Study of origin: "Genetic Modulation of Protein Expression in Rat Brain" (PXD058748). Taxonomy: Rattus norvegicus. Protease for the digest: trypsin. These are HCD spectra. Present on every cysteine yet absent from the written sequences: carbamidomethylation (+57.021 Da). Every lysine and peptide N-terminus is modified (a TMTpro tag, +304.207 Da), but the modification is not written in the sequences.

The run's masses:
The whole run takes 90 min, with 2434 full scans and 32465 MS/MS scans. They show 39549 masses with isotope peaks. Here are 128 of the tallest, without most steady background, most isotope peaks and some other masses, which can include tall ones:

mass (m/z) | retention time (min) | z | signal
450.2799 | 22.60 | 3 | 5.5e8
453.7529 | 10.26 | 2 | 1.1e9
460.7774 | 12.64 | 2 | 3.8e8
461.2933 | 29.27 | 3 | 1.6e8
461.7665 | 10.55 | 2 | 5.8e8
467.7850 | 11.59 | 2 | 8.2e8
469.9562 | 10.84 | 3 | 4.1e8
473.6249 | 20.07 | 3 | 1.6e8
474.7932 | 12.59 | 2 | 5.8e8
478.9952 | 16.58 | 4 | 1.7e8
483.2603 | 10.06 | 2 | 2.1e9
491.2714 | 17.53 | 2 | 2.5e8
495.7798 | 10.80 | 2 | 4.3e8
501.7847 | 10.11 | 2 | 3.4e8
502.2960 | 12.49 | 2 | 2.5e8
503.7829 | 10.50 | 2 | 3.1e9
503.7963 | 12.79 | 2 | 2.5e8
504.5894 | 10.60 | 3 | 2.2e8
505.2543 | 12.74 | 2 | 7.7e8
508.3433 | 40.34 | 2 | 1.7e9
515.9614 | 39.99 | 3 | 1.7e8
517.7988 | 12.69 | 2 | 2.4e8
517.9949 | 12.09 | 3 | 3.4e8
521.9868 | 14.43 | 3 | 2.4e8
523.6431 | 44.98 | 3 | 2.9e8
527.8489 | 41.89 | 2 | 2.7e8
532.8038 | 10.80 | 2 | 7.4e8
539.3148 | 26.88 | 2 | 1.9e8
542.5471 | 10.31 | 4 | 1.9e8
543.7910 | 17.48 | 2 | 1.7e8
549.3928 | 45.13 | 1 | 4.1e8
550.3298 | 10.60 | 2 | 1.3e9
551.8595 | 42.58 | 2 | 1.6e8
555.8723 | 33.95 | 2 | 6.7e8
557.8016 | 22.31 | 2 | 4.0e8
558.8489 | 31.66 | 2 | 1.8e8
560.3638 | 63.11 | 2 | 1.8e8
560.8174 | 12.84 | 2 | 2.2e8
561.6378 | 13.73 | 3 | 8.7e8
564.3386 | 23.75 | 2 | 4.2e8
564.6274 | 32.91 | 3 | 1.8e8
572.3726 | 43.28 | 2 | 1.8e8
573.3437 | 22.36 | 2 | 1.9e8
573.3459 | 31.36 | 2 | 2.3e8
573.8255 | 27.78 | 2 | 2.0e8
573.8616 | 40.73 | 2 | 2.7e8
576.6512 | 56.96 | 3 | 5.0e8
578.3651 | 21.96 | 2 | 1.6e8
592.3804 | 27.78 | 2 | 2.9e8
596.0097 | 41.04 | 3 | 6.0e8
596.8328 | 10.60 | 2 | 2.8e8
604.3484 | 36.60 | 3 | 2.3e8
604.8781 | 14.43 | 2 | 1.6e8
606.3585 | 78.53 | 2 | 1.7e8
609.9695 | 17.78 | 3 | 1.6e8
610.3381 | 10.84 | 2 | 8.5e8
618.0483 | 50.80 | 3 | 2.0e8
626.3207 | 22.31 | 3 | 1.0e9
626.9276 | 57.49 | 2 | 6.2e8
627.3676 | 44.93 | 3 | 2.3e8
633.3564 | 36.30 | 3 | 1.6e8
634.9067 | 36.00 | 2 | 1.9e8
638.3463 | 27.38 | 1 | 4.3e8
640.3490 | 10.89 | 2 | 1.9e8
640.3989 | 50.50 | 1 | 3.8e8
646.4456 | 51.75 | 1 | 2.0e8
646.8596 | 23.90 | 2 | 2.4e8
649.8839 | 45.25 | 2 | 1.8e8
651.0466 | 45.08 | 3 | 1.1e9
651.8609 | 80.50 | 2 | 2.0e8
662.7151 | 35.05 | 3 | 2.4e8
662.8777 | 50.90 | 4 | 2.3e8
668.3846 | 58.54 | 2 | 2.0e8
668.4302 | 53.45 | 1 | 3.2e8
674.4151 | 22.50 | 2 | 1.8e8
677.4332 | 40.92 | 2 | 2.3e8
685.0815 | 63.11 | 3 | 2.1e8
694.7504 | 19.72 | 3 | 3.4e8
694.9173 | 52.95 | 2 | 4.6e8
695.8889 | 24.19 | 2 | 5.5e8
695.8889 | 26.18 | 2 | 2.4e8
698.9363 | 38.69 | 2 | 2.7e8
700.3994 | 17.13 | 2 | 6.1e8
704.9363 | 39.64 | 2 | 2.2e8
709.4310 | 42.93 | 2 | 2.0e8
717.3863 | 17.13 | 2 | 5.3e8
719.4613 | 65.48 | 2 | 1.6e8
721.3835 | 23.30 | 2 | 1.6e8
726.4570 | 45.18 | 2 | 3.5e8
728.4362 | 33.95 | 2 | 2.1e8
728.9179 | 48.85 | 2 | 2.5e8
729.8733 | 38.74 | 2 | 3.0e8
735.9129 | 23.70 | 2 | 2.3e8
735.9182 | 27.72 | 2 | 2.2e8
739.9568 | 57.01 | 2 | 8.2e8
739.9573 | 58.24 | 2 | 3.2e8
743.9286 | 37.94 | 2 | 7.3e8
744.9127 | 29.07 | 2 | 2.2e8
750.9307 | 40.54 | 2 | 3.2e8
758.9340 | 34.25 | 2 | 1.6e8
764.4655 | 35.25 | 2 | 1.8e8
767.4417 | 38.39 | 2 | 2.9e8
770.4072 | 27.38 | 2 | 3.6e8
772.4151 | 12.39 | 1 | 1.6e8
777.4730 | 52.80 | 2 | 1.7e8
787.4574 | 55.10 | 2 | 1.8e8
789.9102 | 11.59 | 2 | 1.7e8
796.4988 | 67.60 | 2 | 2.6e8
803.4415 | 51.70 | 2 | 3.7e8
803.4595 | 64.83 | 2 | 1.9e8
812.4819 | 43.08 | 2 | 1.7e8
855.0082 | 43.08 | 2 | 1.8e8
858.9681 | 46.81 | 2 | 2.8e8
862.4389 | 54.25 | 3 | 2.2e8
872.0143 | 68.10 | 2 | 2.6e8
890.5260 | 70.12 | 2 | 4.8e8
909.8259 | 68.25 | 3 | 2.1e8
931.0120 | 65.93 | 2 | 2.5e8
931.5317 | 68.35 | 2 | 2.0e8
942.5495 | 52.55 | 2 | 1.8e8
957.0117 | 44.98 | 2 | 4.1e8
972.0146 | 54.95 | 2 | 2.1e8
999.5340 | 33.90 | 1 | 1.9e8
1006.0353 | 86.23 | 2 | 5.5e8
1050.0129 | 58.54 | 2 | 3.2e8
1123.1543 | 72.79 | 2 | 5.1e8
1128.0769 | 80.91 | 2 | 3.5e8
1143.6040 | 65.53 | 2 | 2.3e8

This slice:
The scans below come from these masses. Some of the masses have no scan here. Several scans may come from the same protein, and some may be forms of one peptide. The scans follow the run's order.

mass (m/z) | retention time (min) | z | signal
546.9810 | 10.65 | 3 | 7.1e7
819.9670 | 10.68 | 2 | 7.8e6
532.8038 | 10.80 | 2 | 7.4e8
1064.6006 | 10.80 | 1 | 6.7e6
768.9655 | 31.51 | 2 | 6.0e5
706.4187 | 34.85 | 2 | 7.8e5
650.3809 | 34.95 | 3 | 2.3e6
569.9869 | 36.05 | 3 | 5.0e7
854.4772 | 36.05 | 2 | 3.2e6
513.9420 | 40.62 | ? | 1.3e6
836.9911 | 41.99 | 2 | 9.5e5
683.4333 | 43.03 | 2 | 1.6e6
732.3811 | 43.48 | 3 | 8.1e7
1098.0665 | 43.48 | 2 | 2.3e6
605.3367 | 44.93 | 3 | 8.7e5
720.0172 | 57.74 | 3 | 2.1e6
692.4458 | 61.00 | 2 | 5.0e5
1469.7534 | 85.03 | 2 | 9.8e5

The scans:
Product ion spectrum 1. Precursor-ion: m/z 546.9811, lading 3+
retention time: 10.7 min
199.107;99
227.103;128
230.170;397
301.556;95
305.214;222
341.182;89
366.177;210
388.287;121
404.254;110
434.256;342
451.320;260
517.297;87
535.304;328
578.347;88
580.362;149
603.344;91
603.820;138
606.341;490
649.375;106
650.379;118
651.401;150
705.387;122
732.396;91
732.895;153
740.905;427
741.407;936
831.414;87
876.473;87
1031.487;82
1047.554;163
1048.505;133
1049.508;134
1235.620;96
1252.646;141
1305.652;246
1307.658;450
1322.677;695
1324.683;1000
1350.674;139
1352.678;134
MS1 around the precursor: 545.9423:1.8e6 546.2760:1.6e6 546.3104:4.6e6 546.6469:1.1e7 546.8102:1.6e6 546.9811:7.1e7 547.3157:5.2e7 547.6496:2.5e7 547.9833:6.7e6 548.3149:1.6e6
Annotated peaks: y1 (451.320), y2 (580.362), y3 (651.401), y4(2+) (404.254), y6(2+) (517.297), y8(2+) (603.344), b1 (434.256), b2 (535.304), b3 (606.341), a3 (578.347), intact tag (305.214)
Assignment: ETAPERAEK, 99%

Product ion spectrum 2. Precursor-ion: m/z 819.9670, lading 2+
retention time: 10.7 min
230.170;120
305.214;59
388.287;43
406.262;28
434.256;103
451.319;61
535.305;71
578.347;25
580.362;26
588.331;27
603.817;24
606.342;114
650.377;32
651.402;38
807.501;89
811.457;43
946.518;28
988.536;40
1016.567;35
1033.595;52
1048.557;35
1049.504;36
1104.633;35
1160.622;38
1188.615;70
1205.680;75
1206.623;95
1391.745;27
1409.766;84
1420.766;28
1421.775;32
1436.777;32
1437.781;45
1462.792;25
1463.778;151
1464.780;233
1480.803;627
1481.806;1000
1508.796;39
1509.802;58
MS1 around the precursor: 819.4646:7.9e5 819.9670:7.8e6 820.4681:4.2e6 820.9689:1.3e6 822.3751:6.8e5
Same neutral mass as scan 1, at another charge and at about the same time. The peaks in common include scan 1's b1, b2, b3, y1, y2 and y3.
Annotated peaks: y1 (451.319), y2 (580.362), y3 (651.402), y4 (807.501), y6 (1033.595), y7 (1104.633), y8 (1205.680), b1 (434.256), b2 (535.305), b3 (606.342), b6 (988.536), b8 (1188.615), y6-NH3 (1016.567), b3-H2O (588.331), a1 (406.262), a3 (578.347), a8 (1160.622), precursor-NH3(2+) (811.457), intact tag (305.214)
Assignment: ETAPERAEK, 99%

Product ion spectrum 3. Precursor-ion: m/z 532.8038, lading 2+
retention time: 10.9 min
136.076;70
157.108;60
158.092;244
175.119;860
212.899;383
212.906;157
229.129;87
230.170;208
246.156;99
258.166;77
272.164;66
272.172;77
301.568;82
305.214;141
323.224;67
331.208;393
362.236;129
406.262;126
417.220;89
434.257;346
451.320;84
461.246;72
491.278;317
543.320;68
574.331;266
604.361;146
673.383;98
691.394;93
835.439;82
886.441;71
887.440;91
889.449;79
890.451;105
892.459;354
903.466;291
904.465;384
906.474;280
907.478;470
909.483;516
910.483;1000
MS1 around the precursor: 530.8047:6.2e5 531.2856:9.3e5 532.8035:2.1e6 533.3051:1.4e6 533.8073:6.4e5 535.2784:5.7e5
Annotated peaks: y1 (175.119), y2 (246.156), y4 (461.246), y5 (574.331), b1 (362.236), b2 (491.278), b3 (604.361), b4 (691.394), y1-H2O (157.108), y1-NH3 (158.092), y2-NH3 (229.129), b4-H2O (673.383), intact tag (305.214)
Assignment: GELSQAR, 99%

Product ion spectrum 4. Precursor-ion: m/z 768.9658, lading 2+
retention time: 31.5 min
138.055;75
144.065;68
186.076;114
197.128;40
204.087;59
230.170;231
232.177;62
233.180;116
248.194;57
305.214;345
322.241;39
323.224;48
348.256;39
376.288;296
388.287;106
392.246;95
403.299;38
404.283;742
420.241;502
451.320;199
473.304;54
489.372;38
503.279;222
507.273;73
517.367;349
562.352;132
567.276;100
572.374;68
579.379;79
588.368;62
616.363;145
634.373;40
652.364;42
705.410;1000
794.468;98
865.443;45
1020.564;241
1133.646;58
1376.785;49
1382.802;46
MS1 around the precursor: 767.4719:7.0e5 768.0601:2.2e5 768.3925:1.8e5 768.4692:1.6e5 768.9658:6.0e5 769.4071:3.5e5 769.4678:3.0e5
Annotated peaks: y1 (451.320), y2 (579.379), y4 (794.468), y6 (1020.564), y7 (1133.646), b1 (404.283), b2 (517.367), y2-NH3 (562.352), a1 (376.288), a2 (489.372), intact tag (305.214)
Assignment: VLPESQQK, 99%

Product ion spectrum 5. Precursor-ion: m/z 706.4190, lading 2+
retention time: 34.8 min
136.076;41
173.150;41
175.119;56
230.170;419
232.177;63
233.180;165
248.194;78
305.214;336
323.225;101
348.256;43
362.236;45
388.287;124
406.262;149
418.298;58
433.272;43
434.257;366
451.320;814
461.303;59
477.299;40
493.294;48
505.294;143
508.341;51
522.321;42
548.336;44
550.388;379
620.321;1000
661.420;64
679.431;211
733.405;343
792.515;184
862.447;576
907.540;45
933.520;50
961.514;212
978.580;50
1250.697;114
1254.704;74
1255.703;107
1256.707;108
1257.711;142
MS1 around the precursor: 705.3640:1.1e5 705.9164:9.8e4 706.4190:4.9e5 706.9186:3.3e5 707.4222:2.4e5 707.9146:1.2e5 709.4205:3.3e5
Annotated peaks: y1 (451.320), y2 (550.388), y3 (679.431), y4 (792.515), y5 (907.540), y6 (978.580), b1 (434.257), b2 (505.294), b3 (620.321), b4 (733.405), b5 (862.447), b6 (961.514), y3-H2O (661.420), a1 (406.262), a2 (477.299), a6 (933.520), intact tag (305.214)
Assignment: EADIEVK, 99%

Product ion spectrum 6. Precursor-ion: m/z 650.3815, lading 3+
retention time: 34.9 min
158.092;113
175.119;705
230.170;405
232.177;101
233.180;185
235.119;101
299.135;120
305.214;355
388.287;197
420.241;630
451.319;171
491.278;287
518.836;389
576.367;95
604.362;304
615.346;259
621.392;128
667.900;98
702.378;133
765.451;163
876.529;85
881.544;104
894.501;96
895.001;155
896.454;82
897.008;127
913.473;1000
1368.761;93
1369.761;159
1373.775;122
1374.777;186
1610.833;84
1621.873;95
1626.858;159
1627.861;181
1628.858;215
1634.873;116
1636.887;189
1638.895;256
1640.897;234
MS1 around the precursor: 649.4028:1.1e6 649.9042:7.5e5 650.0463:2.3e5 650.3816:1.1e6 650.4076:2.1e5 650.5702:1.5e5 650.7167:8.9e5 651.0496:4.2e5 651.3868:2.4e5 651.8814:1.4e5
Annotated peaks: y1 (175.119), y5 (615.346), y6 (702.378), y8 (913.473), y11(2+) (765.451), b1 (420.241), b2 (491.278), b3 (604.362), b4(2+) (518.836), b7(2+) (667.900), y1-NH3 (158.092), y8-NH3 (896.454), a3 (576.367), PNS internal (299.135), intact tag (305.214)
Assignment: DALKPNSPLTER, 99%

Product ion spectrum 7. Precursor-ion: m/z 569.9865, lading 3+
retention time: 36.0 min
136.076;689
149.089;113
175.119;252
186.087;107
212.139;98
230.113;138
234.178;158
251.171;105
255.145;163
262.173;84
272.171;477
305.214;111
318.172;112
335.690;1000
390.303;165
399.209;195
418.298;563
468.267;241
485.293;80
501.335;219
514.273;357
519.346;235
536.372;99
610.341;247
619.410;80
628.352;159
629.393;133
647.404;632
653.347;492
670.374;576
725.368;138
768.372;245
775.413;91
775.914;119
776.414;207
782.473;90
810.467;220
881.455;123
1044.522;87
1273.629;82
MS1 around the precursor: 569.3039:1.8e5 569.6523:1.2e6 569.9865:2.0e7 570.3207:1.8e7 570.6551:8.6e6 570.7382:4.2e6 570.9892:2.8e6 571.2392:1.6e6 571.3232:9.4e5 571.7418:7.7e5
Annotated peaks: y1 (175.119), y2 (272.171), y4 (485.293), y6 (670.374), y6(2+) (335.690), b1 (418.298), b2 (519.346), b3 (647.404), b4 (810.467), y2-NH3 (255.145), y4-NH3 (468.267), y6-NH3 (653.347), y7-NH3 (768.372), y8-NH3 (881.455), y9-NH3 (1044.522), y11-NH3 (1273.629), b2-H2O (501.335), b3-H2O (629.393), a1 (390.303), a3 (619.410), a4 (782.473), GQ internal (186.087), TQ internal (230.113), GQGR internal (399.209), Y immonium (136.076), intact tag (305.214)
Assignment: LTQYIDGQGRPR, 99%

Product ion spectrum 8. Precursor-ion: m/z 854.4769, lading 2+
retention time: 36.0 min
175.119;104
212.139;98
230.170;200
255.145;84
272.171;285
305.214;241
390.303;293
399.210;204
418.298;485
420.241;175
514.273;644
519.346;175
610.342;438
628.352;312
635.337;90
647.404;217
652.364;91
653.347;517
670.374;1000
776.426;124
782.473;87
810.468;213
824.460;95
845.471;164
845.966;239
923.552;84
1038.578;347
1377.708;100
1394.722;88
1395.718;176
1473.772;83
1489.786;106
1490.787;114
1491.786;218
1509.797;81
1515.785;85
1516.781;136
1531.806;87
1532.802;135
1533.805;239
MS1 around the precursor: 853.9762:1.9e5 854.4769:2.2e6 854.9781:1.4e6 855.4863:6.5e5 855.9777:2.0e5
The same neutral mass as scan 7, at another charge and at about the same time. Recurring here: scan 7's b1, b2, b3, b4, y1, y2 and y6.
Annotated peaks: y1 (175.119), y2 (272.171), y6 (670.374), b1 (418.298), b2 (519.346), b3 (647.404), b4 (810.468), b5 (923.552), b6 (1038.578), y2-NH3 (255.145), y6-NH3 (653.347), a1 (390.303), a4 (782.473), precursor-H2O(2+) (845.471), precursor-NH3(2+) (845.966), GQGR internal (399.210), intact tag (305.214)
Assignment: LTQYIDGQGRPR, 99%

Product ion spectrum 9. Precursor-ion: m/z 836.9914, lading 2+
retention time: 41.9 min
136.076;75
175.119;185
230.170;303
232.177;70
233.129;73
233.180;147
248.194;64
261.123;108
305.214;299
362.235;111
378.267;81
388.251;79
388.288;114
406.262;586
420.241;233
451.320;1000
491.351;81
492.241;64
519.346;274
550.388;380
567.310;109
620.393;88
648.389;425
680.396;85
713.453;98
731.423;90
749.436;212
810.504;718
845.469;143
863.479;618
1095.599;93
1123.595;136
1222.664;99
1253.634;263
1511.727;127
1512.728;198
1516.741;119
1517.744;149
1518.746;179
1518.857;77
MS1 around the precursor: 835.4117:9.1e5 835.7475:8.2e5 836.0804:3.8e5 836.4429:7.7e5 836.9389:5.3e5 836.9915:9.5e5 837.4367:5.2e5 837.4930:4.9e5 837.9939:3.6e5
Annotated peaks: y1 (451.320), y2 (550.388), y3 (713.453), y4 (810.504), b1 (406.262), b2 (519.346), b3 (648.389), b4 (749.436), b5 (863.479), b7 (1123.595), b8 (1222.664), b4-H2O (731.423), b5-H2O (845.469), a1 (378.267), a2 (491.351), a3 (620.393), a7 (1095.599), PY-CO internal (233.129), PY internal (261.123), Y immonium (136.076), intact tag (305.214)
Assignment: TLETNPYVK, 99%

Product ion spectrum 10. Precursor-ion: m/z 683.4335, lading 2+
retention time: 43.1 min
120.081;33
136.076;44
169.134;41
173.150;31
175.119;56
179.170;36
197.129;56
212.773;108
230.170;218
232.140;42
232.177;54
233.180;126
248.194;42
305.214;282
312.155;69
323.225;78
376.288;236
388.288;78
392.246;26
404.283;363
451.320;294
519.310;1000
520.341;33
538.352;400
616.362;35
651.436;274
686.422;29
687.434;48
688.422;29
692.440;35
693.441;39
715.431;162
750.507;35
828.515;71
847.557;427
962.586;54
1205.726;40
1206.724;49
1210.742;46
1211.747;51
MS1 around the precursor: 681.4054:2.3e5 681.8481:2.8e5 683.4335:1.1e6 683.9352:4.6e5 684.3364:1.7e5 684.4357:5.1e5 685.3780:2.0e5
Annotated peaks: y1 (451.320), y2 (538.352), y3 (651.436), y4 (750.507), y5 (847.557), y6 (962.586), b1 (404.283), b2 (519.310), b3 (616.362), b4 (715.431), b5 (828.515), y2-H2O (520.341), a1 (376.288), a4 (687.434), PV-CO internal (169.134), PV internal (197.129), DPV internal (312.155), intact tag (305.214)
Assignment: VDPVLSK, 45%; alternatively DVPVLSK, 30%; alternatively other, 25%
The order of two neighbouring residues is in doubt.

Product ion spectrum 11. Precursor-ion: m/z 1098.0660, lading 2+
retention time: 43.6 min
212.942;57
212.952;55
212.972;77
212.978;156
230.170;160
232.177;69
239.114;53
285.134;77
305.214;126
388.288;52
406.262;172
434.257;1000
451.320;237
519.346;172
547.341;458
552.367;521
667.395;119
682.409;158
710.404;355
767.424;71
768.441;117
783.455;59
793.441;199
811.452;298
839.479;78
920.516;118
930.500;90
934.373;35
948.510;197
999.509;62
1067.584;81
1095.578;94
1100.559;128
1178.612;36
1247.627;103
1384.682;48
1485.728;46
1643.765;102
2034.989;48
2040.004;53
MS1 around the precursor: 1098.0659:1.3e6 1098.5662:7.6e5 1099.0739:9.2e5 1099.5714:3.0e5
Annotated peaks: y1 (451.320), y2 (552.367), y3 (667.395), y4 (768.441), y5 (839.479), y6 (999.509), y7 (1100.559), y8 (1247.627), y9 (1384.682), y10 (1485.728), b1 (434.257), b2 (547.341), b3 (710.404), b4 (811.452), b5 (948.510), b6 (1095.578), b11 (1643.765), b4-H2O (793.441), b5-H2O (930.500), b7-H2O (1178.612), a1 (406.262), a2 (519.346), a3 (682.409), a4 (783.455), a5 (920.516), a6 (1067.584), TH internal (239.114), HF internal (285.134), intact tag (305.214)
Assignment: EIYTHFTCATDTK, 99%

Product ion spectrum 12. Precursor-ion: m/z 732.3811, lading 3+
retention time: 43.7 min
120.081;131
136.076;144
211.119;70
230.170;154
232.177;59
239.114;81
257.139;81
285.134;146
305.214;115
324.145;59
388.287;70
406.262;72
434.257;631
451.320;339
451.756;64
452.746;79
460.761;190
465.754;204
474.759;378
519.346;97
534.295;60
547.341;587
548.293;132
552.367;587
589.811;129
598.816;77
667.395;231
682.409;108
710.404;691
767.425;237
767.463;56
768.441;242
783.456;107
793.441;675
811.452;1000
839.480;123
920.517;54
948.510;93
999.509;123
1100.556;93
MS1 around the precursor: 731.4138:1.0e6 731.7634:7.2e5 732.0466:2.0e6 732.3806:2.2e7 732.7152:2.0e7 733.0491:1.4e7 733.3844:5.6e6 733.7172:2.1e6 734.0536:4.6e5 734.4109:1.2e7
Same neutral mass as scan 11, in a different charge state and at about the same time. Recurring here: scan 11's b5, y1, y2, y3, y4, y5, y6 and y7.
Annotated peaks: y1 (451.320), y2 (552.367), y3 (667.395), y4 (768.441), y5 (839.480), y6 (999.509), y7 (1100.556), b1 (434.257), b2 (547.341), b3 (710.404), b4 (811.452), b5 (948.510), b5(2+) (474.759), b6(2+) (548.293), b7(2+) (598.816), b4-H2O (793.441), b5-H2O(2+) (465.754), b7-H2O(2+) (589.811), a1 (406.262), a2 (519.346), a3 (682.409), a4 (783.456), a5 (920.517), TH-CO internal (211.119), TH internal (239.114), HF-CO internal (257.139), HF internal (285.134), F immonium (120.081), Y immonium (136.076), intact tag (305.214)
Assignment: EIYTHFTCATDTK, 99%

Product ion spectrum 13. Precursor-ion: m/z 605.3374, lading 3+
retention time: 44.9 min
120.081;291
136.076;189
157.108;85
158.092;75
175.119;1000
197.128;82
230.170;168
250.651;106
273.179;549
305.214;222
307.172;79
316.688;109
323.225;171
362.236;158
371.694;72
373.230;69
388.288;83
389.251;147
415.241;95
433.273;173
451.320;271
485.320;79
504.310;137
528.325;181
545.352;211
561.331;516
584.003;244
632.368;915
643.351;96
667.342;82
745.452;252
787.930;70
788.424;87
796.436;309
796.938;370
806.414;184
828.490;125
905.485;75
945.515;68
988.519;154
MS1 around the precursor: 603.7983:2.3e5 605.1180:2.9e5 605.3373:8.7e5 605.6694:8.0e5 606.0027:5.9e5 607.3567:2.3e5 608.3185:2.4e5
Annotated peaks: y1 (175.119), y4 (545.352), y4(2+) (273.179), b1 (362.236), b2 (433.273), b3 (504.310), b4 (561.331), b5 (632.368), b6 (745.452), y1-H2O (157.108), y1-NH3 (158.092), y3-NH3 (415.241), y4-NH3 (528.325), y5-NH3 (643.351), y6-NH3 (806.414), y7-NH3 (905.485), b7-CH4SO (828.490), precursor-CH4SO(3+) (584.003), Y immonium (136.076), intact tag (305.214)
Assignment: GAAGALM[Oxidation]VYDITRR, 99%

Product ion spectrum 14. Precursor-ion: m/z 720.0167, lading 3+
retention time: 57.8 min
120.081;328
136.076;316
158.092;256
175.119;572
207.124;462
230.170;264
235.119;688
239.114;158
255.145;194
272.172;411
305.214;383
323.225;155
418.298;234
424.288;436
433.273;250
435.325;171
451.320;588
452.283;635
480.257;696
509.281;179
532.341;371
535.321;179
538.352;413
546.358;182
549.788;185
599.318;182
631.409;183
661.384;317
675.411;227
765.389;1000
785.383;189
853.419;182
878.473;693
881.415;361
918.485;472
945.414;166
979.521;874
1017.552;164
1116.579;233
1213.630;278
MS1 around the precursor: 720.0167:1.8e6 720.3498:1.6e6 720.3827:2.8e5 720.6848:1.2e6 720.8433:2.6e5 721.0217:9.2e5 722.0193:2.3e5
Annotated peaks: y1 (175.119), y4 (480.257), y7 (765.389), y8 (878.473), y9 (979.521), y10 (1116.579), y11 (1213.630), b1 (452.283), b2 (599.318), b4 (785.383), b5 (945.414), y1-NH3 (158.092), y10-H2O(2+) (549.788), b2-CH4SO (535.321), b5-CH4SO (881.415), a1 (424.288), PH-CO internal (207.124), PH internal (235.119), HT internal (239.114), F immonium (120.081), intact tag (305.214)
Assignment: FM[Oxidation]ADCPHTIGVEFGTR, 99%

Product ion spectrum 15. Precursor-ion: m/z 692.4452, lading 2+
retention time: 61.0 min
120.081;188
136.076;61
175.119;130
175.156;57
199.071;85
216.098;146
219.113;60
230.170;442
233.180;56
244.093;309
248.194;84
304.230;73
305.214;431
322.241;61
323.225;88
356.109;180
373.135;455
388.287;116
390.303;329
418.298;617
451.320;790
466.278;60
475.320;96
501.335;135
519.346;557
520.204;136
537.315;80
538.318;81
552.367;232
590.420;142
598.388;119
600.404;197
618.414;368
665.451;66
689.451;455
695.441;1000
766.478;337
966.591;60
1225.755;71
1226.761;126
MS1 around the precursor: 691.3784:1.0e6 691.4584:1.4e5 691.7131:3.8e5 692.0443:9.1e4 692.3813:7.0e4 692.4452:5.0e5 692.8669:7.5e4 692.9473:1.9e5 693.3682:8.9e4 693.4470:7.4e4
Annotated peaks: y1 (451.320), y2 (598.388), y3 (695.441), y4 (766.478), y6 (966.591), b1 (418.298), b2 (519.346), b3 (618.414), b4 (689.451), b2-H2O (501.335), b3-H2O (600.404), a1 (390.303), a3 (590.420), F immonium (120.081), intact tag (305.214)
Assignment: LTVAPFK, 99%

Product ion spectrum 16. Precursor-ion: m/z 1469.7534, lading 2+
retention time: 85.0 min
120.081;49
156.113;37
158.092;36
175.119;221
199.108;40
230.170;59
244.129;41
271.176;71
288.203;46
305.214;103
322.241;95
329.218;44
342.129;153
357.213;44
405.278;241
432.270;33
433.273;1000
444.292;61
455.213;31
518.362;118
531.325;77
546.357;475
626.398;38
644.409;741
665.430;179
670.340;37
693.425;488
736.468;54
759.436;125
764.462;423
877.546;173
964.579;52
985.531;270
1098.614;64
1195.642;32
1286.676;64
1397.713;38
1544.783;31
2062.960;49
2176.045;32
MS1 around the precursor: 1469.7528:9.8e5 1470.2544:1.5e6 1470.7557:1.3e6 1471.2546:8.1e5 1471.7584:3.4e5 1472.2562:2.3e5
Annotated peaks: y1 (175.119), y2 (288.203), y4 (444.292), y5 (531.325), y6 (644.409), y7 (759.436), y9 (985.531), y10 (1098.614), y12 (1286.676), b1 (433.273), b2 (546.357), b3 (693.425), b4 (764.462), b5 (877.546), b6 (964.579), b8 (1195.642), y1-NH3 (158.092), y2-NH3 (271.176), y6-H2O (626.398), y13-NH3 (1397.713), a1 (405.278), a2 (518.362), a3 (665.430), a4 (736.468), SGV internal (244.129), PED internal (342.129), LSGV internal (357.213), LPED internal (455.213), F immonium (120.081), intact tag (305.214)
Assignment: QLFALSCAAEEQGMLPEDLSGVIR, 99%

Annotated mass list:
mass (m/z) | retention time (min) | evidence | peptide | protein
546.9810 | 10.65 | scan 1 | ETAPERAEK | Map2
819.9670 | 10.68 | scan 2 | ETAPERAEK | Map2
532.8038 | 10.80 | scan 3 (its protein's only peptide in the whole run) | GELSQAR | Prph (rests on one peptide)
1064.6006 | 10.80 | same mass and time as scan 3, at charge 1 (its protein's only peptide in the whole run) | GELSQAR | Prph (rests on one peptide)
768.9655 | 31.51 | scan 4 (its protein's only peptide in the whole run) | VLPESQQK | Entpd4 (rests on one peptide)
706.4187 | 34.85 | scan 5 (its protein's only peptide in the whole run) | EADIEVK | Nes (rests on one peptide)
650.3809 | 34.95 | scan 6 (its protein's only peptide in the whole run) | DALKPNSPLTER | Ttc38 (rests on one peptide)
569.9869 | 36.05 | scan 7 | LTQYIDGQGRPR | Camk2b (or a close relative)
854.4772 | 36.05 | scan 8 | LTQYIDGQGRPR | Camk2b (or a close relative)
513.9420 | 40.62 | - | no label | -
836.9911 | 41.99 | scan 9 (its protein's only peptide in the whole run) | TLETNPYVK | Atp23 (rests on one peptide)
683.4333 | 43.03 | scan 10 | VDPVLSK (only a guess) | -
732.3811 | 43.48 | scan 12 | EIYTHFTCATDTK | Gnai2 (or a close relative)
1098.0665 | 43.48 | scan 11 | EIYTHFTCATDTK | Gnai2 (or a close relative)
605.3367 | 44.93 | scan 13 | GAAGALM[Oxidation]VYDITRR | Rab14
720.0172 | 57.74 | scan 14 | FM[Oxidation]ADCPHTIGVEFGTR | Rab14
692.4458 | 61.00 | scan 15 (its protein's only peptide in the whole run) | LTVAPFK | Tmpo (rests on one peptide)
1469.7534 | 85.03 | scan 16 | QLFALSCAAEEQGMLPEDLSGVIR | Gnai2

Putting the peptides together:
- Scans 11, 12 and 16: 2 peptides of Guanine nucleotide-binding protein G(i) subunit alpha-2 (Gnai2, P04897). These scans cover residues 106-129 and 319-331 of its 355 residues. 1 of the peptides could also come from a close relative.
- Scans 13 and 14: 2 peptides of Ras-related protein Rab-14 (Rab14, P61107). These scans cover residues 36-51 and 83-96 of its 215 residues.